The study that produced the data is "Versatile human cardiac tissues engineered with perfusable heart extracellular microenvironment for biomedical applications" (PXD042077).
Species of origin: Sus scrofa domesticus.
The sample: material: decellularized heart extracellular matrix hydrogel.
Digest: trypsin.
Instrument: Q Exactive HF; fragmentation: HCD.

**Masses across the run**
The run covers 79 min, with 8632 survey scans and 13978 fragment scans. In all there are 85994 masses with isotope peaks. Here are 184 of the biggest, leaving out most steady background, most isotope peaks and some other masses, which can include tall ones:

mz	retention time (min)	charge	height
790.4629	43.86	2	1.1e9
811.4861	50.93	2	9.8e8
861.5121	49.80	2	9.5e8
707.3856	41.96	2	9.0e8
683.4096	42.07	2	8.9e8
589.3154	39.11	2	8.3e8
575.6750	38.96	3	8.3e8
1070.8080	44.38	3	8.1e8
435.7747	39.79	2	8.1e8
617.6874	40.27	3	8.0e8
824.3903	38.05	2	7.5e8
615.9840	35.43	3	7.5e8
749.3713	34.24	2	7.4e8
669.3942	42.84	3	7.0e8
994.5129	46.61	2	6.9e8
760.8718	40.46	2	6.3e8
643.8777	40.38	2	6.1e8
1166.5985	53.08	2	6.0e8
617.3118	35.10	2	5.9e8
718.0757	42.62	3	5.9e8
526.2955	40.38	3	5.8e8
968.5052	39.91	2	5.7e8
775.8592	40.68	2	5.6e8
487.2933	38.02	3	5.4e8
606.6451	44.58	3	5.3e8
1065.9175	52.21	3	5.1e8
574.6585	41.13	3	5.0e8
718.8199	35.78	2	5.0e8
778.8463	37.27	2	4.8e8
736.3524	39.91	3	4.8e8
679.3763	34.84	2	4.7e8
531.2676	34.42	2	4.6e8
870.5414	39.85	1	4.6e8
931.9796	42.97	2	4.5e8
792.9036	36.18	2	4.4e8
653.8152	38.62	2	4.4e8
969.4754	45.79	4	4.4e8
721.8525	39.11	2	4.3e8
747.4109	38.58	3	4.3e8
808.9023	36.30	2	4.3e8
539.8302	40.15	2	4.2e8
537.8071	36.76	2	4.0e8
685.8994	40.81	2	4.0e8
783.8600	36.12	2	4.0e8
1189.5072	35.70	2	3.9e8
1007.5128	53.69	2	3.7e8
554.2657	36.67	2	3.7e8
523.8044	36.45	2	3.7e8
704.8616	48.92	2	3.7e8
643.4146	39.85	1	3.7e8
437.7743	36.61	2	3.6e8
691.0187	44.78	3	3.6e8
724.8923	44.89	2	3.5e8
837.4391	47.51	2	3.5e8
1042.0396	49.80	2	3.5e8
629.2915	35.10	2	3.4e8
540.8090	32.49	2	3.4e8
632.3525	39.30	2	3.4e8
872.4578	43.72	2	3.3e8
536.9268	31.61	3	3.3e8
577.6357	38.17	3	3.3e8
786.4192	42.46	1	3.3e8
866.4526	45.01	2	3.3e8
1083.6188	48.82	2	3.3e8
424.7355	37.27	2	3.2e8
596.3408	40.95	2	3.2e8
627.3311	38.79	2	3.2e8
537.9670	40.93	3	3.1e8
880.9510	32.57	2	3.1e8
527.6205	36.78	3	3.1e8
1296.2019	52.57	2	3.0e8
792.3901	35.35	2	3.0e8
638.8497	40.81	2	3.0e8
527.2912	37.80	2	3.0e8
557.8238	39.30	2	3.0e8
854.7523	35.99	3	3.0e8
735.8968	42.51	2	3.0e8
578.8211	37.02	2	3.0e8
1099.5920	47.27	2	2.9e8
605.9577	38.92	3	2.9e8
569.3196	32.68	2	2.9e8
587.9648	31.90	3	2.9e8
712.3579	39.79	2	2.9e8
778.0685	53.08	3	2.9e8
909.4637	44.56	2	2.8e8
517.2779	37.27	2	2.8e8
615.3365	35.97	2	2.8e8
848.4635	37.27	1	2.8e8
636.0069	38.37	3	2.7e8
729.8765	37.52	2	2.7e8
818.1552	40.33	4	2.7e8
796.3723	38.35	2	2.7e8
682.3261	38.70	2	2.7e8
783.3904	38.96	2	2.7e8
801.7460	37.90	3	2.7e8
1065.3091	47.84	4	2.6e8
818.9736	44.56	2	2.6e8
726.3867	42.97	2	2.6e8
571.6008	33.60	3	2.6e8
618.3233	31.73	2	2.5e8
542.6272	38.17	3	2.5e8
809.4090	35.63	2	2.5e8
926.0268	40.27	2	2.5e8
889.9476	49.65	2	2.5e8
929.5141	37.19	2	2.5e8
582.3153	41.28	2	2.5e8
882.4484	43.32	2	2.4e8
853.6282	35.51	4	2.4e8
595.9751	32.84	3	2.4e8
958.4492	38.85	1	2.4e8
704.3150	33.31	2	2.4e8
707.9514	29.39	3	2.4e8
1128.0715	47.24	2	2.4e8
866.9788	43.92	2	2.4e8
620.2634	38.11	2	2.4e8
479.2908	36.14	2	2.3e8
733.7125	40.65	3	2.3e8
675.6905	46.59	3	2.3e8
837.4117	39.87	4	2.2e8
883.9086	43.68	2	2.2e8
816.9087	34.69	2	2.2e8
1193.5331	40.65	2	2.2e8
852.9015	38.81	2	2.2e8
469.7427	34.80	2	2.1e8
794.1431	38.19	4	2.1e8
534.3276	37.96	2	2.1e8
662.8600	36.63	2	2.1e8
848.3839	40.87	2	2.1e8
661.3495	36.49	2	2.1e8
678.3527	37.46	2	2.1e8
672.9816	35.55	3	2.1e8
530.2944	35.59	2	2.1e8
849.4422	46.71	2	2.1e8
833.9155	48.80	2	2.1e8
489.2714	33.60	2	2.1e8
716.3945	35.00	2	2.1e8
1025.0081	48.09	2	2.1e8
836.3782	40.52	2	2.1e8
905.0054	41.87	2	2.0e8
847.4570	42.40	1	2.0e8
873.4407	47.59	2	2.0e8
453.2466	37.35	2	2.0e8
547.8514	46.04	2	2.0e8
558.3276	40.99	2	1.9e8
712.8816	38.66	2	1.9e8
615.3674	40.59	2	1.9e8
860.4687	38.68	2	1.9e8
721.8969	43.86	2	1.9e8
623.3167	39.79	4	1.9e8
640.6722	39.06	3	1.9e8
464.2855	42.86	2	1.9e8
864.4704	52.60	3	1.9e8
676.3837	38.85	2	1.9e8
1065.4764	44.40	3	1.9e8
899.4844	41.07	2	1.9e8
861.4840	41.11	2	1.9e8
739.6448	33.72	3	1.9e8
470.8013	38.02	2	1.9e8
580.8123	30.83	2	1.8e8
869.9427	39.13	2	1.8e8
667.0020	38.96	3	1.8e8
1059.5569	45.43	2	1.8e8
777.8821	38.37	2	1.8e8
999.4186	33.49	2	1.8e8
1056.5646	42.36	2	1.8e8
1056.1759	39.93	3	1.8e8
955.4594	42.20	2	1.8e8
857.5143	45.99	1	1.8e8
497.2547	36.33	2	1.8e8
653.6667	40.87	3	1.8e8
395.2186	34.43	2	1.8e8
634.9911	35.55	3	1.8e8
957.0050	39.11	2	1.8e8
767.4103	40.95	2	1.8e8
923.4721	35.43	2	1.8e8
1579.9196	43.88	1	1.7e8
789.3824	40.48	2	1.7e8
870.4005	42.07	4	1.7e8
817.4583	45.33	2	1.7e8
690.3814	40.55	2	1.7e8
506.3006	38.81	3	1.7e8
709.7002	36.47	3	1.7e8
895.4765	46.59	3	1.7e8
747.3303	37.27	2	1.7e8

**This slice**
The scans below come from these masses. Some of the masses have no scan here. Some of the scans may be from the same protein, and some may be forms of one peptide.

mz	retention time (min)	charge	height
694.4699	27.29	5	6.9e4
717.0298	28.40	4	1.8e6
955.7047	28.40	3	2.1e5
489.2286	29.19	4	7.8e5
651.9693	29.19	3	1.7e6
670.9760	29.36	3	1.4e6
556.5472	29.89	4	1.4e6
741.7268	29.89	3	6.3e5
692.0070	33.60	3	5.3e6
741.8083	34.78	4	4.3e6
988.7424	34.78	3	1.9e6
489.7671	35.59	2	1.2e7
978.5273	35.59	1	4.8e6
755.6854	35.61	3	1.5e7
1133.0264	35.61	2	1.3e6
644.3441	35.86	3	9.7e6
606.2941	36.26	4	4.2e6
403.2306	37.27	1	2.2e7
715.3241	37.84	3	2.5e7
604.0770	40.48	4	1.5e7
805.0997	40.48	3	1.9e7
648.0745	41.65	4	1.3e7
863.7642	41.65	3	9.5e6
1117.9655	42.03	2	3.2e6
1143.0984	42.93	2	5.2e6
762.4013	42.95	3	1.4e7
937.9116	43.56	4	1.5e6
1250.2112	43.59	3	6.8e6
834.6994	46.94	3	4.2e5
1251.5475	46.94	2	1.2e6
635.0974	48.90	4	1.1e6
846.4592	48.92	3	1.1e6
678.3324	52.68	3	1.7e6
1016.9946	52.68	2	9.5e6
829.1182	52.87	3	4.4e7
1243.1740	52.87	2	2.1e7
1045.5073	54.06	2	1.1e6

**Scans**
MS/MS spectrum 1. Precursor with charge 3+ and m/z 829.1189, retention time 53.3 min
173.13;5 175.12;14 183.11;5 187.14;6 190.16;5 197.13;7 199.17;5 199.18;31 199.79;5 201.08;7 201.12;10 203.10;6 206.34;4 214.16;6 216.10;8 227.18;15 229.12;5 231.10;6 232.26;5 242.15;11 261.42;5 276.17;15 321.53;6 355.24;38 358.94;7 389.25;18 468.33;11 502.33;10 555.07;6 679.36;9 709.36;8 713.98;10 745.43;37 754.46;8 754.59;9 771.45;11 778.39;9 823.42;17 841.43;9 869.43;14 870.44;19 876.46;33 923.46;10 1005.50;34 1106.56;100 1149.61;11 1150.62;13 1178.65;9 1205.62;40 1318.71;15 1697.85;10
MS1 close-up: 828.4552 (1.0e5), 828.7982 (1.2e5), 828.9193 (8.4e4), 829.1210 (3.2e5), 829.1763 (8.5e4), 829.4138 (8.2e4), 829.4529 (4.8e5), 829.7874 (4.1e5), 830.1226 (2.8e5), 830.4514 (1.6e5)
Peptide call: LIQLAEGNLNTLVTEMNELLTR (prob. 99%)
Fragment ions: 1106.56 (y9), 1205.62 (y10), 355.24 (b3), 745.43 (y6), 1005.50 (y8), 876.46 (y7), 199.18 (a2), 389.25 (y3), 276.17 (y2), 227.18 (b2), 1318.71 (y11), 175.12 (y1), 1150.62 (b11-NH3), 468.33 (b4), 242.15 (internal IQ), 502.33 (y4), 201.12 (internal VT), 216.10 (internal NT), 214.16 (internal IQ-CO), 231.10 (internal TE), 203.10 (internal TE-CO), 183.11 (internal VT-H2O), 173.13 (internal VT-CO)

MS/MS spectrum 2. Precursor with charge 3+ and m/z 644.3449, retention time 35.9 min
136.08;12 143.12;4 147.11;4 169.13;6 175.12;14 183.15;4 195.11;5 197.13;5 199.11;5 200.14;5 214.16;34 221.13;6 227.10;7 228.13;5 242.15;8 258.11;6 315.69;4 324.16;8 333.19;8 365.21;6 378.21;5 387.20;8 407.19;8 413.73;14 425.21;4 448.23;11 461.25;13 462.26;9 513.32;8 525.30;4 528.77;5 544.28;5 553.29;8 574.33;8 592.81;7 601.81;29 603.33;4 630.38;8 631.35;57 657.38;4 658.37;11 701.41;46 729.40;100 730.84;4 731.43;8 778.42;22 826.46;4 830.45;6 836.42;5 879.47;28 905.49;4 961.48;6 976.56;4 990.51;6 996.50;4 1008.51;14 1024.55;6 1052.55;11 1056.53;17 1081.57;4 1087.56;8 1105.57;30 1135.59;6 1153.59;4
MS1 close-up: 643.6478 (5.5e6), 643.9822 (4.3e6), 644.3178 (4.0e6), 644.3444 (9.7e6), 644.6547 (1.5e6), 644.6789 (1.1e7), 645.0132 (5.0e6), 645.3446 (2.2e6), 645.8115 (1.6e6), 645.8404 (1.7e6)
Peptide call: GAYRPLAPPETFGLQSAR (prob. 99%)
Fragment ions: 729.40 (b7), 631.35 (y6), 701.41 (a7), 214.16 (internal LQ-CO), 1105.57 (y10), 601.81 (y11++), 879.47 (y8), 778.42 (y7), 413.73 (b8++), 1008.51 (y9), 175.12 (y1), 461.25 (y4), 136.08 (Imm-Y), 448.23 (b4), 1052.55 (b10), 658.37 (b6), 462.26 (b9++), 324.16 (internal PPE), 574.33 (y5), 1087.56 (y10-H2O), 333.19 (y3), 553.29 (y10++), 242.15 (internal LQ), 592.81 (y11-H2O++), 227.10 (internal PE), 365.21 (b7++), 1024.55 (a10), 1135.59 (b11-H2O), 195.11 (internal PP), 544.28 (y10-H2O++), 199.11 (internal PE-CO), 905.49 (b9-H2O), 826.46 (b8)

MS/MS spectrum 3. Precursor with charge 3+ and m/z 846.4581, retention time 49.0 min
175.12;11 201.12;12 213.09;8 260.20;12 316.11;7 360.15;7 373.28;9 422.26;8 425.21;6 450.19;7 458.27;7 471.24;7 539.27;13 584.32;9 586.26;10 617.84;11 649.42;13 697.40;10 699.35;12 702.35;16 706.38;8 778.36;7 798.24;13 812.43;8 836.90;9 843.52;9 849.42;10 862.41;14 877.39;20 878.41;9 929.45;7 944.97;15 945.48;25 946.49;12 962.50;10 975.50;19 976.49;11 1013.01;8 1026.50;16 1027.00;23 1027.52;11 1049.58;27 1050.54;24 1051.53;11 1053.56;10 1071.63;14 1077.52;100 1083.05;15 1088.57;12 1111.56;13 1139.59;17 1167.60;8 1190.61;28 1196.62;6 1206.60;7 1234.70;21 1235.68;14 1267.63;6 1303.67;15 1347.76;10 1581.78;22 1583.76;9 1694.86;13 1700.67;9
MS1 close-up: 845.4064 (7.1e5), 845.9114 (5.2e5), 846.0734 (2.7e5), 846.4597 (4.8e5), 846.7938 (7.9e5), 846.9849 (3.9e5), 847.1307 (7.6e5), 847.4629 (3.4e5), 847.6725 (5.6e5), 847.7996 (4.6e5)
Peptide call: TVTREDFLDILYDIH[+57.0215]YILIK (prob. 90%)
Fragment ions: 1077.52 (b9), 1190.61 (b10), 945.48 (b8-NH3), 1027.00 (b16++ iso1), 1581.78 (b13), 1234.70 (y9), 1139.59 (b18++), 1026.50 (b16++), 702.35 (b6), 1303.67 (b11), 944.97 (b15++), 1083.05 (b17++), 1071.63 (y8), 1694.86 (b14), 649.42 (y5), 539.27 (b9++), 201.12 (b2), 260.20 (y2), 617.84 (y9++), 962.50 (b8), 586.26 (internal YDIH[+57.0215]), 849.42 (b7), 1347.76 (y10), 584.32 (internal IH[+57.0215]YI), 843.52 (y6), 373.28 (y3), 422.26 (y6++), 458.27 (b4), 471.24 (internal IH[+57.0215]Y), 425.21 (b7++)

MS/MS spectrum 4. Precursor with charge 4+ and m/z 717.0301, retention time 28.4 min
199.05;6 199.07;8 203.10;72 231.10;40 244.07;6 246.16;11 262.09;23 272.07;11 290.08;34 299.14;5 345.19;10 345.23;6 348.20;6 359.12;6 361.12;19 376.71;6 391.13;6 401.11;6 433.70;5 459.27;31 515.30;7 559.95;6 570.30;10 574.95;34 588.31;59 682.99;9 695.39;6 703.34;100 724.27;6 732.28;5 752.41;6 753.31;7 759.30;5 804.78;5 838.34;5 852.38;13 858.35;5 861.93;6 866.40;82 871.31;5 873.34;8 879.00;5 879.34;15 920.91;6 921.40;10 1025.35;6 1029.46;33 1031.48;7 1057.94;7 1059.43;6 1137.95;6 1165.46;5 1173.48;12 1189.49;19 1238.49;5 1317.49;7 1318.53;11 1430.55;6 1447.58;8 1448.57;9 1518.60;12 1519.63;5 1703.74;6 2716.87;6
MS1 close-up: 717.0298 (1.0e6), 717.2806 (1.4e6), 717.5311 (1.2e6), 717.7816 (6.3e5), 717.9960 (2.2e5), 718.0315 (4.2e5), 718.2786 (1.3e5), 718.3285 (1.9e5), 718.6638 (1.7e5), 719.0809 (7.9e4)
Peptide call: TEC[+57.0215]EAC[+57.0215]NC[+57.0215]HGKAEEC[+57.0215]YYDENVAR (prob. 99%)
Fragment ions: 703.34 (y6), 866.40 (y7), 203.10 (a2), 588.31 (y5), 231.10 (b2), 290.08 (internal EC[+57.0215]), 1029.46 (y8), 459.27 (y4), 262.09 (internal EC[+57.0215]-CO), 1189.49 (y9), 361.12 (internal C[+57.0215]EA), 852.38 (y14++), 1173.48 (y19++), 1518.60 (y12), 1318.53 (y10), 272.07 (internal EC[+57.0215]-H2O), 246.16 (y2), 921.40 (y15++ iso1), 570.30 (y5-H2O), 1447.58 (y11), 1057.94 (y17++), 920.91 (y15++), 391.13 (b3), 1137.95 (y18++), 359.12 (internal DEN), 345.23 (y3), 1703.74 (y14), 1430.55 (y11-NH3), 879.00 (y21+++), 433.70 (y7++)

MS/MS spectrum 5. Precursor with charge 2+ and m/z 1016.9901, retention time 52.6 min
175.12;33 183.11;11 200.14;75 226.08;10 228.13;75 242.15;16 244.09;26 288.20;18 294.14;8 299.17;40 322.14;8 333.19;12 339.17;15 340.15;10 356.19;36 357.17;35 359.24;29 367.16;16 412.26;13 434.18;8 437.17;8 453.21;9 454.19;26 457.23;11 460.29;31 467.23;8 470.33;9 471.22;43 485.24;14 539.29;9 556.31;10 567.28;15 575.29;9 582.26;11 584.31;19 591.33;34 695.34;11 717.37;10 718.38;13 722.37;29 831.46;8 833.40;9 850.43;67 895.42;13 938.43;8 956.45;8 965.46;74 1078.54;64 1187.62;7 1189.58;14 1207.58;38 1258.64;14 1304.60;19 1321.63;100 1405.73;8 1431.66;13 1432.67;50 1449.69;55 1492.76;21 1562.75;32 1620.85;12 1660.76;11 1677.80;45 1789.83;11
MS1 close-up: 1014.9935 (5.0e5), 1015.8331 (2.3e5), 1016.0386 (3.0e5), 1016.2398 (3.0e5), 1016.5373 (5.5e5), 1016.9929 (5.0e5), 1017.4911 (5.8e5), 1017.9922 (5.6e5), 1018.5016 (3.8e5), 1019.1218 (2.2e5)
Peptide call: NLQDLQNEIDQMMTALR (prob. 90%)
Fragment ions: 1321.63 (y11), 200.14 (a2), 228.13 (b2), 965.46 (y8), 850.43 (y7), 1078.54 (y9), 1449.69 (y12), 1432.67 (y12-NH3), 1677.80 (y14), 471.22 (b4), 1207.58 (y10), 356.19 (b3), 357.17 (internal LQD), 591.33 (y5), 175.12 (y1), 1562.75 (y13), 460.29 (y4), 722.37 (y6), 359.24 (y3), 244.09 (internal QD), 454.19 (b4-NH3), 584.31 (b5), 1304.60 (y11-NH3), 288.20 (y2), 242.15 (internal LQ), 567.28 (b5-NH3), 339.17 (b3-NH3), 485.24 (internal QDLQ), 1189.58 (y10-H2O), 1431.66 (y12-H2O), 1660.76 (y14-NH3), 695.34 (b6-NH3), 556.31 (a5), 833.40 (y7-NH3), 453.21 (b4-H2O), 938.43 (b8-NH3)

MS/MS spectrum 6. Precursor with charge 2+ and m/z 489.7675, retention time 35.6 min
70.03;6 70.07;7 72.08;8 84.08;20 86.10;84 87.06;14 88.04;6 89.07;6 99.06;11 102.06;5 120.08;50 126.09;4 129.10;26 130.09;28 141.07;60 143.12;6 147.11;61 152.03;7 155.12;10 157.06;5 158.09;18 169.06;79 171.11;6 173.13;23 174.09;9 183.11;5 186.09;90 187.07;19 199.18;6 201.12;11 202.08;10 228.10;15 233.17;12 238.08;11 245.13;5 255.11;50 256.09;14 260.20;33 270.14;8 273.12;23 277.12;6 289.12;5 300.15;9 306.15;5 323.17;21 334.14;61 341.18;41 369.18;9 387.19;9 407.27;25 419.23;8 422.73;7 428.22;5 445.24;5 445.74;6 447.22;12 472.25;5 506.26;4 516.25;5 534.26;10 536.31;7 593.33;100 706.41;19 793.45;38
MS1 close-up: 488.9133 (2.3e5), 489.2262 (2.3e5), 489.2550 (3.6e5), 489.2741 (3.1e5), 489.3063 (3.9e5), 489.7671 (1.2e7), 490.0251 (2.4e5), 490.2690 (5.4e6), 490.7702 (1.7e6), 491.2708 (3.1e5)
Peptide call: ANSLGEFIK (prob. 99%)
Fragment ions: 593.33 (y5), 186.09 (b2), 86.10 (Imm-L/I), 169.06 (b2-NH3), 147.11 (y1), 334.14 (internal GEF), 120.08 (Imm-F), 255.11 (b3-H2O), 793.45 (y7), 260.20 (y2), 130.09 (y1-NH3), 129.10 (y1-H2O), 407.27 (y3), 273.12 (b3), 173.13 (internal SL-CO), 84.08 (Imm-K-NH3), 706.41 (y6), 187.07 (internal GE), 158.09 (a2), 256.09 (b3-NH3), 87.06 (Imm-N), 447.22 (internal LGEF), 201.12 (internal SL), 202.08 (internal NS), 300.15 (internal LGE), 387.19 (internal SLGE), 369.18 (b4-NH3), 174.09 (internal NS-CO), 536.31 (y4), 171.11 (internal LG), 143.12 (internal LG-CO), 277.12 (internal EF), 445.24 (y8-H2O++), 102.06 (Imm-E), 183.11 (internal SL-H2O), 245.13 (a3)

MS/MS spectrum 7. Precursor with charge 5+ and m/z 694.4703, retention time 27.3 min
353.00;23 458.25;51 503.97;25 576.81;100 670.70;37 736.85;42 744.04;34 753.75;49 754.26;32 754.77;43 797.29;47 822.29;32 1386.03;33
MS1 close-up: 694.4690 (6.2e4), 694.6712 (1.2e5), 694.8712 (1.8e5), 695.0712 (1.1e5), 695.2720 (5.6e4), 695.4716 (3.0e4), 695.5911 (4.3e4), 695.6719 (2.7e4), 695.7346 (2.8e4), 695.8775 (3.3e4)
Peptide call: SRC[+57.0215]EC[+57.0215]EHNTC[+57.0215]GDSC[+57.0215]DQC[+57.0215]C[+57.0215]PGFHQKPWR (prob. 60%)
Fragment ions: 576.81 (y9++), 458.25 (y3), 797.29 (b13++), 736.85 (y11++), 822.29 (b6)

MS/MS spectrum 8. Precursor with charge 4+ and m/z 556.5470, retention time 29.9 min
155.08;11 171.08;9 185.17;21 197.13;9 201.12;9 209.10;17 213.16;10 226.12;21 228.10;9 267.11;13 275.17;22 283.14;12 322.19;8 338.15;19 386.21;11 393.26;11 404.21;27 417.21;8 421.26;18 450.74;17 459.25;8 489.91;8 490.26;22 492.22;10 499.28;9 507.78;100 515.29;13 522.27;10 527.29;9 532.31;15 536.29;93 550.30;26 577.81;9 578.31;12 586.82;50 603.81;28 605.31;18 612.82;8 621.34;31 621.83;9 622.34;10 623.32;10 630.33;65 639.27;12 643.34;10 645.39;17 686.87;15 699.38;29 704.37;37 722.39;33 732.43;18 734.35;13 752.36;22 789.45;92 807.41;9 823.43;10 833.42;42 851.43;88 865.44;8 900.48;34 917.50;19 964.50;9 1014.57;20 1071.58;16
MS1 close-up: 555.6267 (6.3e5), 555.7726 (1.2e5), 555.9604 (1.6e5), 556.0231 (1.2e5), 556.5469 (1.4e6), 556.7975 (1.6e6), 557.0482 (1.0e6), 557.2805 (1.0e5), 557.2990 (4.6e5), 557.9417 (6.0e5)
Peptide call: VLAHEATELSTGPQGSLKEGAK (prob. 99%)
Fragment ions: 507.78 (y10++), 536.29 (y11++), 789.45 (y8), 851.43 (b8), 630.33 (y13++), 586.82 (y12++), 833.42 (b8-H2O), 704.37 (b7-H2O), 900.48 (y9-NH3), 722.39 (b7), 404.21 (y4), 550.30 (b5), 275.17 (y3), 185.17 (a2), 226.12 (internal PQ), 1014.57 (y10), 917.50 (y9), 338.15 (internal AHE), 732.43 (y7), 605.31 (b12++), 421.26 (b4), 209.10 (internal AH), 645.39 (y6), 450.74 (y9-NH3++), 1071.58 (y11), 532.31 (y5), 686.87 (y14++), 267.11 (internal HE), 283.14 (internal GPQ), 578.31 (y12-H2O++ iso1), 386.21 (y4-H2O), 155.08 (internal GP), 393.26 (a4), 213.16 (b2), 823.43 (a8), 201.12 (y2-NH3), 964.50 (b9), 527.29 (y11-H2O++), 577.81 (y12-H2O++), 459.25 (y9++), 322.19 (internal LAH), 417.21 (b8-H2O++)

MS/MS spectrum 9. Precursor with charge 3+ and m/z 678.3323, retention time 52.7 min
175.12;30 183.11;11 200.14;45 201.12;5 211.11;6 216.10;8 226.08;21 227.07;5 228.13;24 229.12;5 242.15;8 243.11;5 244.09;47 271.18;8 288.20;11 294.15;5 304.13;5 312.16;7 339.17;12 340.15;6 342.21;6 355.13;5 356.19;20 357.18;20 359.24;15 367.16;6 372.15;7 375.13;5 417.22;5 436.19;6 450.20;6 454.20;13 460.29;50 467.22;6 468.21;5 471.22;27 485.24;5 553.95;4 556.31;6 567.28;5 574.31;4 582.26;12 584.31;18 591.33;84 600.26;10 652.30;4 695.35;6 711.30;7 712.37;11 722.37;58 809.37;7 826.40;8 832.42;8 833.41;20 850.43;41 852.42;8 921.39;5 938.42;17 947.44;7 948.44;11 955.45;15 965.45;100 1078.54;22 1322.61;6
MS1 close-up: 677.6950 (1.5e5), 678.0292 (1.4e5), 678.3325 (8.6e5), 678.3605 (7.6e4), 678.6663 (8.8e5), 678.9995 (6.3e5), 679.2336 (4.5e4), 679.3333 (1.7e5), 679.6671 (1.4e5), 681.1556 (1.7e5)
The same neutral mass as scan 5, in a different charge state and at about the same time. The peaks in common include scan 5's y2, y3, y4, y5, y6, y7, y8 and y9.
Peptide call: NLQDLQNEIDQMMTALR (prob. 99%)
Fragment ions: 965.45 (y8), 591.33 (y5), 722.37 (y6), 460.29 (y4), 244.09 (internal QD), 200.14 (a2), 850.43 (y7), 175.12 (y1), 471.22 (b4), 228.13 (b2), 1078.54 (y9), 356.19 (b3), 357.18 (internal LQD), 833.41 (y7-NH3), 584.31 (b5), 938.42 (b8-NH3), 359.24 (y3), 955.45 (b8), 454.20 (b4-NH3), 339.17 (b3-NH3), 288.20 (y2), 712.37 (b6), 948.44 (y8-NH3), 242.15 (internal LQ), 216.10 (internal QD-CO), 832.42 (y7-H2O), 271.18 (y2-NH3), 826.40 (b7), 947.44 (y8-H2O), 372.15 (internal QNE), 809.37 (b7-NH3), 211.11 (b2-NH3), 342.21 (y3-NH3), 556.31 (a5), 243.11 (internal QN), 375.13 (internal DQM), 201.12 (internal DL-CO), 229.12 (internal DL), 304.13 (internal MTA), 485.24 (internal QDLQ), 567.28 (b5-NH3)

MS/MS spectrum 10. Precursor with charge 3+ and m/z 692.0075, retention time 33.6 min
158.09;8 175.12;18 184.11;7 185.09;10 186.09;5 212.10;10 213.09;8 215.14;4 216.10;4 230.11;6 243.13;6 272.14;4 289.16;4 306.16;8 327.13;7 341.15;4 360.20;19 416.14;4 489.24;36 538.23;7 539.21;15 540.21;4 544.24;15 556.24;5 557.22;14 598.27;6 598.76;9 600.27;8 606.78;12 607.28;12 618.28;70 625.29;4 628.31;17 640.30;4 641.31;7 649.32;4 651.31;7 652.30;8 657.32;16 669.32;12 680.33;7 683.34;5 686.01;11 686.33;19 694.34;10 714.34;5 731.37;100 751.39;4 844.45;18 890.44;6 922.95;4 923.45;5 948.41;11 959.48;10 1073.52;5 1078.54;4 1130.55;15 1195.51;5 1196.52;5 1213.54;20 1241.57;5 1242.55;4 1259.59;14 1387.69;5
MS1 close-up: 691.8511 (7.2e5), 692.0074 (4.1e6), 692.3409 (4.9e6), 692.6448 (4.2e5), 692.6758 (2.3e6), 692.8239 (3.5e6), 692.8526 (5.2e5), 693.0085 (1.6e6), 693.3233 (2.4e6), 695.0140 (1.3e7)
Peptide call: QTENTLKEGNDILEEANR (prob. 99%)
Fragment ions: 731.37 (y6), 618.28 (y5), 489.24 (y4), 1213.54 (b11-NH3), 360.20 (y3), 686.33 (prec-NH3+++), 844.45 (y7), 175.12 (y1), 1130.55 (y10), 1259.59 (y11), 557.22 (b5-NH3), 607.28 (b11-NH3++), 606.78 (b11-H2O++), 669.32 (b6-H2O), 686.01 (prec-H2O+++), 212.10 (b2-H2O), 694.34 (y12++), 959.48 (y8), 600.27 (y5-H2O), 213.09 (b2-NH3), 158.09 (y1-NH3), 230.11 (b2), 243.13 (internal LE), 923.45 (y16++ iso1), 1387.69 (y12), 186.09 (internal AN), 556.24 (b5-H2O), 1073.52 (y9), 1241.57 (y11-H2O), 714.34 (y6-NH3), 922.95 (y16++), 215.14 (internal TL), 1242.55 (y11-NH3), 272.14 (y2-NH3), 649.32 (y17+++), 341.15 (b3-H2O), 216.10 (internal NT), 289.16 (y2)

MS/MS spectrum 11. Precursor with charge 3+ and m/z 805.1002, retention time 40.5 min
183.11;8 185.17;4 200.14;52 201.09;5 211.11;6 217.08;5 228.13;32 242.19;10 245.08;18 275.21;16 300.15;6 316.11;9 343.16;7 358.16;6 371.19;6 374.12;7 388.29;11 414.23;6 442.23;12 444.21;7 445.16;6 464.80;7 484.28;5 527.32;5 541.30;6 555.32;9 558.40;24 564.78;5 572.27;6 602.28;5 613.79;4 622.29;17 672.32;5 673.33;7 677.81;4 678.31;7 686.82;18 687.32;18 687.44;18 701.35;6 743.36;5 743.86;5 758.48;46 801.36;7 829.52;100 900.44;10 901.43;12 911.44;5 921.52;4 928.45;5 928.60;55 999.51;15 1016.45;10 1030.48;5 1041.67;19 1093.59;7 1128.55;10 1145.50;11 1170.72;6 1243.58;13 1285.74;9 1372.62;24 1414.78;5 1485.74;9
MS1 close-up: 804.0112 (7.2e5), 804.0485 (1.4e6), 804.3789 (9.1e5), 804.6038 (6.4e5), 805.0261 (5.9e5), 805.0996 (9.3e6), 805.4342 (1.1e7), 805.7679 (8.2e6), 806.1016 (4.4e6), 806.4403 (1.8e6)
Peptide call: NLDTQKEVAEDELVAAEGLLKK (prob. 99%)
Fragment ions: 829.52 (y8), 200.14 (a2), 758.48 (y7), 228.13 (b2), 558.40 (y5), 1372.62 (b12), 1041.67 (y10), 687.32 (b12++ iso1), 686.82 (b12++), 687.44 (y6), 245.08 (internal ED), 622.29 (b11++), 275.21 (y2), 999.51 (b9), 1243.58 (b11), 388.29 (y3), 1128.55 (b10), 242.19 (internal LK), 316.11 (internal AED), 1285.74 (y12), 464.80 (y9++), 444.21 (b4), 343.16 (b3), 374.12 (internal EDE), 678.31 (b12-NH3++), 1093.59 (y20++), 1170.72 (y11), 572.27 (b5), 211.11 (b2-NH3), 445.16 (internal AEDE), 358.16 (internal DEL), 300.15 (internal EVA), 371.19 (internal VAAE), 1414.78 (y13), 217.08 (internal DT), 928.45 (b17++), 564.78 (b10++), 743.86 (b13++ iso1), 201.09 (internal AE), 743.36 (b13++), 677.81 (b12-H2O++), 613.79 (b11-NH3++), 921.52 (y17++)

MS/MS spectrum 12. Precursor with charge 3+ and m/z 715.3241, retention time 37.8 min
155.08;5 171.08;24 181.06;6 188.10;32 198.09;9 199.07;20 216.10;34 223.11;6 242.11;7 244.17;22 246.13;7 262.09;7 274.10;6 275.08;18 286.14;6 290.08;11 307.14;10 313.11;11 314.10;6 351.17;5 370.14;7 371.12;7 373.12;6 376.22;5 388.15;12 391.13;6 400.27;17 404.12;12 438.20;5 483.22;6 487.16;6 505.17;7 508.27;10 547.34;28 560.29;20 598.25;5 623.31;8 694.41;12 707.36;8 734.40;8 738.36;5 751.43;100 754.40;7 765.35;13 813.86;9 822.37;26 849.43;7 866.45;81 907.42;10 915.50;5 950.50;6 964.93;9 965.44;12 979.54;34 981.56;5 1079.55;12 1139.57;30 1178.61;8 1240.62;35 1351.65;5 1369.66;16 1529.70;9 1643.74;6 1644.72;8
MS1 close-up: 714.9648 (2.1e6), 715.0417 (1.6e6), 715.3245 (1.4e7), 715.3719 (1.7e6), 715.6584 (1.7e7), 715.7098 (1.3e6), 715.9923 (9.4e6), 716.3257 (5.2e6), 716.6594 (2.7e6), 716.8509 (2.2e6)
Peptide call: NTDGINC[+57.0215]ETC[+57.0215]IDGFFRPK (prob. 99%)
Fragment ions: 751.43 (y6), 866.45 (y7), 1240.62 (y10), 216.10 (b2), 979.54 (y8), 188.10 (a2), 1139.57 (y9), 547.34 (y4), 822.37 (y13++), 244.17 (y2), 199.07 (b2-NH3), 275.08 (internal NC[+57.0215]), 400.27 (y3), 1369.66 (y11), 765.35 (y12++), 965.44 (y16++ iso1), 694.41 (y5), 388.15 (b4), 404.12 (internal NC[+57.0215]E), 313.11 (b3-H2O), 290.08 (internal C[+57.0215]E), 907.42 (y15++), 508.27 (internal GFFR), 813.86 (y13-NH3++), 198.09 (b2-H2O), 1529.70 (y12), 964.93 (y16++), 734.40 (y6-NH3), 371.12 (b4-NH3), 262.09 (internal TC[+57.0215]), 849.43 (y7-NH3), 370.14 (b4-H2O), 505.17 (internal NC[+57.0215]ET), 373.12 (internal C[+57.0215]ET-H2O), 1643.74 (y13), 391.13 (internal C[+57.0215]ET), 314.10 (b3-NH3), 286.14 (internal DGI), 483.22 (b5-H2O), 1351.65 (y11-H2O), 376.22 (y6++), 598.25 (b6-NH3)

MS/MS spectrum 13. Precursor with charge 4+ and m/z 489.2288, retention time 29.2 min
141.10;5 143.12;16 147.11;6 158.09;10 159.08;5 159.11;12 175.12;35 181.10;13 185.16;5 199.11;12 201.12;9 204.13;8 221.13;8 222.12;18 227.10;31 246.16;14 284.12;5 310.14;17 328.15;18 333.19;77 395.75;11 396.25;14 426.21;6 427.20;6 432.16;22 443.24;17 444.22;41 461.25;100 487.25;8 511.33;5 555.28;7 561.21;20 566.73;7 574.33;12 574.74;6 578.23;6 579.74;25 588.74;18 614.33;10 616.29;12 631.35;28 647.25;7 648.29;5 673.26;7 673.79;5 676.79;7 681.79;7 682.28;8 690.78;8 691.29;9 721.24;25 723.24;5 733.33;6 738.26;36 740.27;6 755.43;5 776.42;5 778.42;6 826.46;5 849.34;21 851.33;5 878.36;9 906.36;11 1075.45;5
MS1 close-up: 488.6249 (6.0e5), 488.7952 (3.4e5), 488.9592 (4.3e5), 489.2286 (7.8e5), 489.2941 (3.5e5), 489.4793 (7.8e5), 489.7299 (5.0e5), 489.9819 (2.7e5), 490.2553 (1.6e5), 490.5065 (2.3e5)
Peptide call: RC[+57.0215]DEC[+57.0215]KPETFGLQSAR (prob. 99%)
Fragment ions: 461.25 (y4), 333.19 (y3), 444.22 (y4-NH3), 175.12 (y1), 227.10 (internal PE), 631.35 (y6), 579.74 (b9-H2O++), 721.24 (b5), 432.16 (b3), 849.34 (b6), 561.21 (b4), 328.15 (internal PET), 222.12 (y4-H2O++), 588.74 (b9++), 310.14 (internal PET-H2O), 443.24 (y4-H2O), 246.16 (y2), 199.11 (internal PE-CO), 574.33 (y5), 158.09 (y1-NH3), 614.33 (y6-NH3), 691.29 (b11++ iso1), 690.78 (b11++), 682.28 (b11-NH3++), 681.79 (b11-H2O++), 778.42 (y7), 159.08 (internal SA)

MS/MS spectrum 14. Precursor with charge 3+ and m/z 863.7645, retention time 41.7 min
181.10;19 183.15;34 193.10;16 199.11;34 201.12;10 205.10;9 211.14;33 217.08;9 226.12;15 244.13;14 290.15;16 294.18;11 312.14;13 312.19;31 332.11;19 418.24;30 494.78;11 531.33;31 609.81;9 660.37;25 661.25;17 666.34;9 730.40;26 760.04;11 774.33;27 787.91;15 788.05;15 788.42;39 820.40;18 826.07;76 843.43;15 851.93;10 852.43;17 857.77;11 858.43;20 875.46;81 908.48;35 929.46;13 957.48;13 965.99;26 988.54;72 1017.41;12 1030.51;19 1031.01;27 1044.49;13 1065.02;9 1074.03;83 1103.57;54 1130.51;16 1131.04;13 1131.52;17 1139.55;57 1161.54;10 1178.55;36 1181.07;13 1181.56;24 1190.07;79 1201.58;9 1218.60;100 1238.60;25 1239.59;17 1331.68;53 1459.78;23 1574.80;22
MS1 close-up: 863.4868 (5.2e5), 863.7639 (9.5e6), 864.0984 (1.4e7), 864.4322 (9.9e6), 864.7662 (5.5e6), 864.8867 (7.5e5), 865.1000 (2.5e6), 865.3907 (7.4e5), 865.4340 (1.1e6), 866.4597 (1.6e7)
Peptide call: LPTMSEDLQDKIDDLSQEIKDR (prob. 99%)
Fragment ions: 1218.60 (y10), 1074.03 (y18++), 875.46 (y7), 1190.07 (y20++), 826.07 (y21+++), 988.54 (y8), 1139.55 (y19++), 1103.57 (y9), 1331.68 (y11), 908.48 (y15++), 183.15 (a2), 199.11 (internal PT), 211.14 (b2), 312.19 (b3), 531.33 (y4), 418.24 (y3), 1031.01 (y17++ iso1), 774.33 (b7), 965.99 (y16++), 730.40 (y12++), 660.37 (y5), 1238.60 (y21++), 1181.56 (y20-NH3++), 1459.78 (y12), 1574.80 (y13), 858.43 (y7-NH3), 332.11 (internal SED), 1030.51 (y17++), 181.10 (internal PT-H2O), 661.25 (internal PTMSED), 1131.52 (b10 iso1), 852.43 (y14++ iso1), 290.15 (y2), 1130.51 (b10), 843.43 (y14-NH3++), 787.91 (y13++), 244.13 (internal DK), 957.48 (y16-NH3++), 1131.04 (y19-NH3++), 1181.07 (y20-H2O++), 294.18 (b3-H2O), 494.78 (y8++), 857.77 (prec-H2O+++), 201.12 (internal LS), 851.93 (y14++), 666.34 (y11++), 609.81 (y10++), 1065.02 (y18-H2O++), 217.08 (internal SE)

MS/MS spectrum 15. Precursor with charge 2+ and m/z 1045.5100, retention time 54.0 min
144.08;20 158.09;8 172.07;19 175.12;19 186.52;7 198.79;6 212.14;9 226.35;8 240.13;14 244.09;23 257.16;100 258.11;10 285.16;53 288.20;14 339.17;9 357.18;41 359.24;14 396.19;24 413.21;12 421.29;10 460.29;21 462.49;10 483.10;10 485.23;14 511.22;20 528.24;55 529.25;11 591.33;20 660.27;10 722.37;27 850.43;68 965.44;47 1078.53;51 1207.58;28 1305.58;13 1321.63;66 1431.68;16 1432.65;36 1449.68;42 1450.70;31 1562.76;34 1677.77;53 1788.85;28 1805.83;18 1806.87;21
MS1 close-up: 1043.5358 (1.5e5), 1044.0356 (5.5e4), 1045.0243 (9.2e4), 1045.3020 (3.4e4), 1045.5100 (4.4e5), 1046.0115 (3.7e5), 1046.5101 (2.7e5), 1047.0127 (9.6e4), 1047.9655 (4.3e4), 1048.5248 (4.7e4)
Relative to scan 9, the neutral mass is about 57.03 Da heavier. Shared peaks include that scan's y2, y3, y4, y5, y6, y7, y8 and y9. Shifted by that mass: scan 9's b2 to 285.16, b3 to 413.21, b4 to 528.24.
Peptide call: [+57.0215]-NLQDLQNEIDQMMTALR (prob. 75%)
Fragment ions: 257.16 (a2), 850.43 (y7), 1321.63 (y11), 528.24 (b4), 285.16 (b2), 1677.77 (y14), 1078.53 (y9), 965.44 (y8), 1449.68 (y12), 357.18 (internal LQD), 1432.65 (y12-NH3), 1562.76 (y13), 1788.85 (y15-NH3), 1207.58 (y10), 722.37 (y6), 396.19 (b3-NH3), 244.09 (internal QD), 460.29 (y4), 144.08 (a1), 591.33 (y5), 511.22 (b4-NH3), 172.07 (b1), 175.12 (y1), 1805.83 (y15), 1431.68 (y12-H2O), 485.23 (internal QDLQ), 359.24 (y3), 288.20 (y2), 413.21 (b3), 158.09 (y1-NH3)

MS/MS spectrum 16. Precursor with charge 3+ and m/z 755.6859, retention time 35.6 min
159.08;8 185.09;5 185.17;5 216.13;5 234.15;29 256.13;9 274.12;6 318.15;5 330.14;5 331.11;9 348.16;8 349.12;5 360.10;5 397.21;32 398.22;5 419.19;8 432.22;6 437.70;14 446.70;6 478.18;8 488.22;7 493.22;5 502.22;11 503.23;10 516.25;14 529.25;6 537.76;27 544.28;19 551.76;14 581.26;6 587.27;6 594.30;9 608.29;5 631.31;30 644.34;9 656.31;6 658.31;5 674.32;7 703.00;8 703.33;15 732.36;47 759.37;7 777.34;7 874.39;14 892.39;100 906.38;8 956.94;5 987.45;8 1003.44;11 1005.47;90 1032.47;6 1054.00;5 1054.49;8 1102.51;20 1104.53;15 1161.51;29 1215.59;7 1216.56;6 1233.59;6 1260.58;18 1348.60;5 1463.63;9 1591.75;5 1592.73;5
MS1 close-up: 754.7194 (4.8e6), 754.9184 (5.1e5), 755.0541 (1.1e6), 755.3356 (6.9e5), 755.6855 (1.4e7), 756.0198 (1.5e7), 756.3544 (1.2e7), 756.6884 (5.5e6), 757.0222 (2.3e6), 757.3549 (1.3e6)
Peptide call: TGPPSYAKDDEVIC[+57.0215]TSFYSK (prob. 99%)
Fragment ions: 892.39 (y7), 1005.47 (y8), 732.36 (y6), 397.21 (y3), 631.31 (y5), 1161.51 (b11), 234.15 (y2), 544.28 (y4), 1260.58 (b12), 703.33 (y18+++ iso1), 1104.53 (y9), 516.25 (internal PPSYA), 437.70 (y7-H2O++), 874.39 (y7-H2O), 503.23 (y8++), 1463.63 (y12), 331.11 (internal C[+57.0215]TS-H2O), 644.34 (internal PPSYAK), 256.13 (b3), 703.00 (y18+++), 987.45 (y8-H2O), 348.16 (internal PSY), 1054.49 (y18++ iso1), 419.19 (internal PSYA), 159.08 (b2), 674.32 (b7), 1215.59 (y10-H2O), 1032.47 (b10), 1233.59 (y10), 446.70 (y7++), 656.31 (b7-H2O), 274.12 (internal IC[+57.0215]), 1216.56 (y10-NH3), 581.26 (b11++), 608.29 (y10-H2O++), 360.10 (internal DDE), 956.94 (y16++), 216.13 (y2-H2O), 330.14 (internal PSY-H2O), 1348.60 (y11), 1054.00 (y18++), 185.09 (internal PS), 349.12 (internal C[+57.0215]TS), 1591.75 (y13)

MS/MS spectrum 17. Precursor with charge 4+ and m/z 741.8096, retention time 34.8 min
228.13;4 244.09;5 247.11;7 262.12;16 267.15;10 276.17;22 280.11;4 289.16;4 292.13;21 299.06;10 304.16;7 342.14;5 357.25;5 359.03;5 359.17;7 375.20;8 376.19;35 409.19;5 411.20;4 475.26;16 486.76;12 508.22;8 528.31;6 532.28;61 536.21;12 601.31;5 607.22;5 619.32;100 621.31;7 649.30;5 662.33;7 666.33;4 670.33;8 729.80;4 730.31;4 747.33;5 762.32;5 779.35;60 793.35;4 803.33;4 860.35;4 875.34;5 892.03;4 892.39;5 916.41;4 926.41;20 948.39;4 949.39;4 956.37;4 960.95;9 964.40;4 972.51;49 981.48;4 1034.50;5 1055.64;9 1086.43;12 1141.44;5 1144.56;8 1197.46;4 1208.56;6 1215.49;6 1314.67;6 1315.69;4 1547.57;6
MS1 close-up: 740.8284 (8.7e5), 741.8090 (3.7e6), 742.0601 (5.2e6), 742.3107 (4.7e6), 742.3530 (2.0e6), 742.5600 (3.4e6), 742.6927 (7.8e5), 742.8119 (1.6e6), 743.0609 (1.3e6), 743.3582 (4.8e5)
Peptide call: SGFFNLQEDNHKGC[+57.0215]DEC[+57.0215]FC[+57.0215]SGVSNR (prob. 99%)
Fragment ions: 619.32 (y6), 532.28 (y5), 779.35 (y7), 376.19 (y3), 292.13 (b3), 926.41 (y8), 262.12 (internal FN), 475.26 (y4), 536.21 (b5-NH3), 375.20 (internal FNL), 359.17 (y3-NH3), 1547.57 (y13), 1215.49 (y10), 601.31 (y6-H2O), 649.30 (b6-NH3), 1141.44 (y19-NH3++), 409.19 (internal FFN), 762.32 (y7-NH3), 666.33 (b6), 289.16 (y2), 228.13 (internal NL)

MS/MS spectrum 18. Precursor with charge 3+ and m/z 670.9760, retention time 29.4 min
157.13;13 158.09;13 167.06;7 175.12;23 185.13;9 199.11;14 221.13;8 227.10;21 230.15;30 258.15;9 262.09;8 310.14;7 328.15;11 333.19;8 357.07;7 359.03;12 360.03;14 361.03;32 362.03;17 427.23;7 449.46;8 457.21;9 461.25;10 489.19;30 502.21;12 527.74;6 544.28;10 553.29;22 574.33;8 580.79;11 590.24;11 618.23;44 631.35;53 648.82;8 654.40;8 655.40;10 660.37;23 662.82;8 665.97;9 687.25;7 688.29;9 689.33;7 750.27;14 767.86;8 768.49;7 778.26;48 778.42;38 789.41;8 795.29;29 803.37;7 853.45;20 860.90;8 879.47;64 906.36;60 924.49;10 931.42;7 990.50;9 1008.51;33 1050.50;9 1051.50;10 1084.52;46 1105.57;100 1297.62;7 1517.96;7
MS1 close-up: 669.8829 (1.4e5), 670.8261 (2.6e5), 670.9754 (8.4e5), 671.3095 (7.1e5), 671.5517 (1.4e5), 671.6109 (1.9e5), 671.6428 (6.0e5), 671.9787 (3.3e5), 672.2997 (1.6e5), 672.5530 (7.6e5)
Compared with scan 13, this peptide measures about 57.02 Da heavier. Recurring here: scan 13's y1, y3, y4, y5, y6 and y7. Shifted by that mass: that scan's b3 to 489.19, b4 to 618.23, b5 to 778.26, b6 to 906.36.
Peptide call: [+57.0215]-RC[+57.0215]DEC[+57.0215]KPETFGLQSAR (prob. 75%)
Fragment ions: 1105.57 (y10), 879.47 (y8), 906.36 (b6), 631.35 (y6), 778.26 (b5), 618.23 (b4), 778.42 (y7), 1008.51 (y9), 489.19 (b3), 175.12 (y1), 553.29 (y10++), 227.10 (internal PE), 750.27 (a5), 199.11 (internal PE-CO), 158.09 (y1-NH3), 502.21 (b7++), 328.15 (internal PET), 590.24 (a4), 461.25 (y4), 544.28 (y10-H2O++), 990.50 (y9-H2O), 574.33 (y5), 333.19 (y3), 310.14 (internal PET-H2O)

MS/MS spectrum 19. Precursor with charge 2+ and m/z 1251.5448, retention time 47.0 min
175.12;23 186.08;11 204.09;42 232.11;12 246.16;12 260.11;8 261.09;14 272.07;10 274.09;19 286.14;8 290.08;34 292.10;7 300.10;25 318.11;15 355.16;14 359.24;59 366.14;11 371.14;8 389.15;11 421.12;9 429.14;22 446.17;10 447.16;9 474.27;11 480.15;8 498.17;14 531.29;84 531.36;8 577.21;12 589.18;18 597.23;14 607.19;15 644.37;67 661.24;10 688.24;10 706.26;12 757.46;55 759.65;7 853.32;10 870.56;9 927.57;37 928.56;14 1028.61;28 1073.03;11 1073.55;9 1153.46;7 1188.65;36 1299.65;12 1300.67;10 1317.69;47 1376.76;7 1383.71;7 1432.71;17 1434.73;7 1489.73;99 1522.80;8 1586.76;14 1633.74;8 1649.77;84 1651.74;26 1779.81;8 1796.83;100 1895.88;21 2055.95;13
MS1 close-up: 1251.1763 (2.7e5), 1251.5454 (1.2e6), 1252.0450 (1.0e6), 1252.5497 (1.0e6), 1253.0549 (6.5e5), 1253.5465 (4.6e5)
Peptide call: EGMEC[+57.0215]VFC[+57.0215]GDEC[+57.0215]TGLLLGDLAR (prob. 99%)
Fragment ions: 1796.83 (y16), 1489.73 (y14), 1649.77 (y15), 531.29 (y5), 644.37 (y6), 359.24 (y3), 757.46 (y7), 1317.69 (y12), 927.57 (y9), 1188.65 (y11), 1028.61 (y10), 300.10 (b3-H2O), 175.12 (y1), 429.14 (b4-H2O), 1895.88 (y17), 589.18 (b5-H2O), 1432.71 (y13), 607.19 (b5), 318.11 (b3), 261.09 (internal ME), 2055.95 (y18), 246.16 (y2), 706.26 (b6), 1299.65 (y12-H2O), 232.11 (internal C[+57.0215]V-CO), 474.27 (y4), 389.15 (internal EC[+57.0215]V), 1300.67 (y12-NH3), 853.32 (b7), 688.24 (b6-H2O), 447.16 (b4), 421.12 (internal MEC[+57.0215]), 371.14 (internal EC[+57.0215]V-H2O), 260.11 (internal C[+57.0215]V), 1779.81 (y16-NH3), 286.14 (internal LGD), 480.15 (internal FC[+57.0215]GD)

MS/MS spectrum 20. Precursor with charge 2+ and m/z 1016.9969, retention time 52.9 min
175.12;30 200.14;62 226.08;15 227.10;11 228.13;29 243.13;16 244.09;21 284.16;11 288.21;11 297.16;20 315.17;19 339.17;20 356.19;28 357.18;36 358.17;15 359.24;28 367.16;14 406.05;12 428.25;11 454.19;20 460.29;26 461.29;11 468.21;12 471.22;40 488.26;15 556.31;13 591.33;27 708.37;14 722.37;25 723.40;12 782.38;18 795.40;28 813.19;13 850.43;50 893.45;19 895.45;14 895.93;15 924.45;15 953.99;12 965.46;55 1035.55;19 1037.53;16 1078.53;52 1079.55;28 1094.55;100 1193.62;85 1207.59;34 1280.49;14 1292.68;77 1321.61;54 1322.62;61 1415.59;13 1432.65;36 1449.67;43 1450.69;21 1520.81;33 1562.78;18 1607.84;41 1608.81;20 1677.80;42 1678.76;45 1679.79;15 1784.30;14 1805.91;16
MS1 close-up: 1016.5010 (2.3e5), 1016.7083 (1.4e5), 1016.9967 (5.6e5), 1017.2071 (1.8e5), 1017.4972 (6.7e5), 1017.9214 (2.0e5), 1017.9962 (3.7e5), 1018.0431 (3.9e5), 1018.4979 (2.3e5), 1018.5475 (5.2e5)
The same neutral mass as scan 9, in a different charge state and at about the same time. The peaks in common include scan 9's y2, y3, y4, y5, y6, y7, y8 and y9.
Peptide call: NLQDLQNEIDQMMTALR (prob. 99%)
Fragment ions: 200.14 (a2), 1322.62 (y11 iso1), 965.46 (y8), 1321.61 (y11), 1078.53 (y9), 850.43 (y7), 1449.67 (y12), 1677.80 (y14), 471.22 (b4), 1432.65 (y12-NH3), 357.18 (internal LQD), 1207.59 (y10), 175.12 (y1), 228.13 (b2), 356.19 (b3), 359.24 (y3), 591.33 (y5), 460.29 (y4), 722.37 (y6), 244.09 (internal QD), 454.19 (b4-NH3), 339.17 (b3-NH3), 1562.78 (y13), 243.13 (internal EI), 288.21 (y2)

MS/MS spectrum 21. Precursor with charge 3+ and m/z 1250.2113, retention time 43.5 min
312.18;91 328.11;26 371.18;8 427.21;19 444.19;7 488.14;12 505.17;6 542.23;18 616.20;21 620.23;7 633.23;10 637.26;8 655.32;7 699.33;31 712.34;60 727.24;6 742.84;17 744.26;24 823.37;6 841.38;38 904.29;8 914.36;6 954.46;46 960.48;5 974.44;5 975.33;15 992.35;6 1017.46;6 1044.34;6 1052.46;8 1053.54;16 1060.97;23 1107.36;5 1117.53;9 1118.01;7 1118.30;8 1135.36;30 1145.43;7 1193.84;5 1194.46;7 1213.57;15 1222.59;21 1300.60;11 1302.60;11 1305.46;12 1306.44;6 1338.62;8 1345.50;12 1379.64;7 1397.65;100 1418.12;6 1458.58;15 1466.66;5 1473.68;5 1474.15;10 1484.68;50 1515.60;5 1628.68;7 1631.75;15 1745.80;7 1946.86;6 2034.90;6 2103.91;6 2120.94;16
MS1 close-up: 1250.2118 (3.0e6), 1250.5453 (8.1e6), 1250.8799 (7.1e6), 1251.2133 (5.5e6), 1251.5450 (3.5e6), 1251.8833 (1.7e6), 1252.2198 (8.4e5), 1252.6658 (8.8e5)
Peptide call: GLPDDC[+57.0215]QQC[+57.0215]AC[+57.0215]PLISSSNNFSPSC[+57.0215]VLEGLDDHR (prob. 99%)
Fragment ions: 1397.65 (y12), 312.18 (y2), 712.34 (y6), 1484.68 (y13), 954.46 (y8), 841.38 (y7), 699.33 (y12++), 328.11 (internal PDD), 744.26 (internal PDDC[+57.0215]QQ), 1060.97 (y19++), 1222.59 (y22++), 616.20 (internal PDDC[+57.0215]Q), 427.21 (y3), 542.23 (y4), 742.84 (y13++), 2120.94 (y19), 1053.54 (y9), 1213.57 (y10), 1631.75 (y14), 488.14 (internal PDDC[+57.0215]), 1305.46 (b11), 1300.60 (y11), 1302.60 (y23++), 1052.46 (y19-NH3++), 371.18 (internal C[+57.0215]PL), 1145.43 (b10), 1379.64 (y12-H2O), 655.32 (y5), 444.19 (internal PSC[+57.0215]V), 1628.68 (b14), 1745.80 (y15), 1946.86 (y17), 1418.12 (y25++), 914.36 (b8), 823.37 (y7-H2O), 2103.91 (y19-NH3), 1466.66 (y13-H2O), 1515.60 (b13)

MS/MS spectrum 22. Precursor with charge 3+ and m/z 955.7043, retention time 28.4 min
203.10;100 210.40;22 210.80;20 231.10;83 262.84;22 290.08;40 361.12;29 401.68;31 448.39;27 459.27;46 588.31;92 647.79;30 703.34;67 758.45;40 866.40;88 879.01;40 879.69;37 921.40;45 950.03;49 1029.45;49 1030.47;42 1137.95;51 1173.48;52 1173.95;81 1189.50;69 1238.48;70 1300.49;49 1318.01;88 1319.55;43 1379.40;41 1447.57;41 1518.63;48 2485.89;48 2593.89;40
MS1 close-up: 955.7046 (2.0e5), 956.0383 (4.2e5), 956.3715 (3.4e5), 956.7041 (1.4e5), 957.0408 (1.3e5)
The same neutral mass as scan 4, in a different charge state and at about the same time. The peaks in common include that scan's y7, y8, y9, y11, y12, y18++, y19++ and y21+++.
Peptide call: TEC[+57.0215]EAC[+57.0215]NC[+57.0215]HGKAEEC[+57.0215]YYDENVAR (prob. 99%)
Fragment ions: 203.10 (a2), 588.31 (y5), 866.40 (y7), 1318.01 (y21++), 231.10 (b2), 1189.50 (y9), 703.34 (y6), 1173.48 (y19++), 1137.95 (y18++), 950.03 (prec-NH3+++), 1029.45 (y8), 1518.63 (y12), 459.27 (y4), 1447.57 (y11), 879.01 (y21+++), 290.08 (internal EC[+57.0215]), 361.12 (internal C[+57.0215]EA)

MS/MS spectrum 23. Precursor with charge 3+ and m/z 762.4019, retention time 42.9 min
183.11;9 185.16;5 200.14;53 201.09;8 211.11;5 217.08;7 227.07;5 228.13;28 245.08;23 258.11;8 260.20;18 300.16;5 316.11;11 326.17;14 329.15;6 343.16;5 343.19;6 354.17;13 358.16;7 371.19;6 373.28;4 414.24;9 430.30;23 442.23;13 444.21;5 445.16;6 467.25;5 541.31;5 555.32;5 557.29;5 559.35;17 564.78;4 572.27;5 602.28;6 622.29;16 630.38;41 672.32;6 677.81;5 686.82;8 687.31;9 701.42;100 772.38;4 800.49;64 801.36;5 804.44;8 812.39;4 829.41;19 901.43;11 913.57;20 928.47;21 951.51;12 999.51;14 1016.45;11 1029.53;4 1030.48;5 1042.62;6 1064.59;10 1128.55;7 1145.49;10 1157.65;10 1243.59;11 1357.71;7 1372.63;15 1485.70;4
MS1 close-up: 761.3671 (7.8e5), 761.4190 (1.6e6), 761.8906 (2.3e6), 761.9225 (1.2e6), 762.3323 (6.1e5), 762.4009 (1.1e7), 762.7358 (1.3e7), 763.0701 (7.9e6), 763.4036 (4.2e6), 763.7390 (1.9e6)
Relative to scan 11, this peptide measures about 128.09 Da lighter. The peaks in common include scan 11's b5, b9, b10, b10++, b11, b11++, b12 and b12++. Shifted by that mass: scan 11's y3 to 260.20 (y2 here), y5 to 430.30 (y4 here), y6 to 559.35 (y5 here), y7 to 630.38 (y6 here), y8 to 701.42 (y7 here).
Peptide call: NLDTQKEVAEDELVAAEGLLK (prob. 99%)
Fragment ions: 701.42 (y7), 800.49 (y8), 200.14 (a2), 630.38 (y6), 228.13 (b2), 430.30 (y4), 245.08 (internal ED), 928.47 (b8), 913.57 (y9), 829.41 (b7), 260.20 (y2), 559.35 (y5), 622.29 (b11++), 1372.63 (b12), 999.51 (b9), 1243.59 (b11), 316.11 (internal AED), 1157.65 (y11), 687.31 (b12++ iso1), 201.09 (internal AE), 258.11 (internal AEG), 686.82 (b12++), 358.16 (internal DEL), 1357.71 (y13), 217.08 (internal DT), 1128.55 (b10), 445.16 (internal AEDE), 371.19 (internal VAAE), 1042.62 (y10), 329.15 (internal AAEG), 211.11 (b2-NH3), 300.16 (internal EVA), 227.07 (internal ED-H2O), 444.21 (b4), 343.16 (b3), 677.81 (b12-H2O++), 572.27 (b5), 564.78 (b10++), 1029.53 (y19++), 373.28 (y3), 1485.70 (b13)

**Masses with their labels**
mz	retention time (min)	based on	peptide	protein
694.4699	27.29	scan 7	SRC[+57.0215]EC[+57.0215]EHNTC[+57.0215]GDSC[+57.0215]DQC[+57.0215]C[+57.0215]PGFHQKPWR (uncertain)	Laminin subunit alpha-2 (A0A8D1EP26), if the peptide is right
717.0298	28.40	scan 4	TEC[+57.0215]EAC[+57.0215]NC[+57.0215]HGKAEEC[+57.0215]YYDENVAR	Laminin subunit alpha-2 (A0A8D1EP26)
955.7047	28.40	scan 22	TEC[+57.0215]EAC[+57.0215]NC[+57.0215]HGKAEEC[+57.0215]YYDENVAR	Laminin subunit alpha-2 (A0A8D1EP26)
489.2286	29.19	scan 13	RC[+57.0215]DEC[+57.0215]KPETFGLQSAR	Laminin subunit alpha-2 (A0A8D1EP26)
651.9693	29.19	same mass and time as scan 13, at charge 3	RC[+57.0215]DEC[+57.0215]KPETFGLQSAR	Laminin subunit alpha-2 (A0A8D1EP26)
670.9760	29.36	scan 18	[+57.0215]-RC[+57.0215]DEC[+57.0215]KPETFGLQSAR (uncertain)	Laminin subunit alpha-2 (A0A8D1EP26), if the peptide is right
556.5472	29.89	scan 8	VLAHEATELSTGPQGSLKEGAK	Laminin subunit alpha-2 (A0A8D1EP26)
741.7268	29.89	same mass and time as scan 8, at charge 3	VLAHEATELSTGPQGSLKEGAK	Laminin subunit alpha-2 (A0A8D1EP26)
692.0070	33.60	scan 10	QTENTLKEGNDILEEANR	Laminin subunit alpha-2 (A0A8D1EP26)
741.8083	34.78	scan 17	SGFFNLQEDNHKGC[+57.0215]DEC[+57.0215]FC[+57.0215]SGVSNR	Laminin subunit alpha-2 (A0A8D1EP26)
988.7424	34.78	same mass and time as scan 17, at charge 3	SGFFNLQEDNHKGC[+57.0215]DEC[+57.0215]FC[+57.0215]SGVSNR	Laminin subunit alpha-2 (A0A8D1EP26)
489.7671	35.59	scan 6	ANSLGEFIK	Laminin subunit alpha-2 (A0A8D1EP26)
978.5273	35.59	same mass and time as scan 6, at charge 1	ANSLGEFIK	Laminin subunit alpha-2 (A0A8D1EP26)
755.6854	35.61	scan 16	TGPPSYAKDDEVIC[+57.0215]TSFYSK	Laminin subunit alpha-2 (A0A8D1EP26)
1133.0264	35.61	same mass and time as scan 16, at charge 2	TGPPSYAKDDEVIC[+57.0215]TSFYSK	Laminin subunit alpha-2 (A0A8D1EP26)
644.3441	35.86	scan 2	GAYRPLAPPETFGLQSAR	a variant or close relative of Laminin subunit alpha-2 (A0A8D1EP26)
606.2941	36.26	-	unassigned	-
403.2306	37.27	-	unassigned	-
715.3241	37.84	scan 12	NTDGINC[+57.0215]ETC[+57.0215]IDGFFRPK	Laminin subunit alpha-2 (A0A8D1EP26)
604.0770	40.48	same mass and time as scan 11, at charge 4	NLDTQKEVAEDELVAAEGLLKK	Laminin subunit alpha-2 (A0A8D1EP26)
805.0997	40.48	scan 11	NLDTQKEVAEDELVAAEGLLKK	Laminin subunit alpha-2 (A0A8D1EP26)
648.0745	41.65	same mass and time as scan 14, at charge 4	LPTMSEDLQDKIDDLSQEIKDR	Laminin subunit alpha-2 (A0A8D1EP26)
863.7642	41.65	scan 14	LPTMSEDLQDKIDDLSQEIKDR	Laminin subunit alpha-2 (A0A8D1EP26)
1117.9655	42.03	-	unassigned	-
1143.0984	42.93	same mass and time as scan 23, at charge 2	NLDTQKEVAEDELVAAEGLLK	Laminin subunit alpha-2 (A0A8D1EP26)
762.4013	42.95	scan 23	NLDTQKEVAEDELVAAEGLLK	Laminin subunit alpha-2 (A0A8D1EP26)
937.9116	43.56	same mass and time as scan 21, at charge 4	GLPDDC[+57.0215]QQC[+57.0215]AC[+57.0215]PLISSSNNFSPSC[+57.0215]VLEGLDDHR	Laminin subunit alpha-2 (A0A8D1EP26)
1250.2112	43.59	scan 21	GLPDDC[+57.0215]QQC[+57.0215]AC[+57.0215]PLISSSNNFSPSC[+57.0215]VLEGLDDHR	Laminin subunit alpha-2 (A0A8D1EP26)
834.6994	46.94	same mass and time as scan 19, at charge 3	EGMEC[+57.0215]VFC[+57.0215]GDEC[+57.0215]TGLLLGDLAR	Laminin subunit alpha-2 (A0A8D1EP26)
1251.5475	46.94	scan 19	EGMEC[+57.0215]VFC[+57.0215]GDEC[+57.0215]TGLLLGDLAR	Laminin subunit alpha-2 (A0A8D1EP26)
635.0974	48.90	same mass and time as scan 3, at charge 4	TVTREDFLDILYDIH[+57.0215]YILIK	Laminin subunit alpha-2 (A0A8D1EP26)
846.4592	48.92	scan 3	TVTREDFLDILYDIH[+57.0215]YILIK	Laminin subunit alpha-2 (A0A8D1EP26)
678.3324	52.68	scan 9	NLQDLQNEIDQMMTALR	Laminin subunit alpha-2 (A0A8D1EP26)
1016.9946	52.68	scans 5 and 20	NLQDLQNEIDQMMTALR	Laminin subunit alpha-2 (A0A8D1EP26)
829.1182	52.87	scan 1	LIQLAEGNLNTLVTEMNELLTR	Laminin subunit alpha-2 (A0A8D1EP26)
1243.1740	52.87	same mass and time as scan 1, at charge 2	LIQLAEGNLNTLVTEMNELLTR	Laminin subunit alpha-2 (A0A8D1EP26)
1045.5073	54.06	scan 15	[+57.0215]-NLQDLQNEIDQMMTALR (uncertain)	Laminin subunit alpha-2 (A0A8D1EP26), if the peptide is right

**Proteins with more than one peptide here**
- Scans 1, 2, 3, 4, 5, 6, 8, 9, 10, 11, 12, 13, 14, 16, 17, 19, 20, 21, 22 and 23: 17 peptides of Laminin subunit alpha-2 (A0A8D1EP26) or of its close relatives. Scans 7, 15 and 18 may belong here too.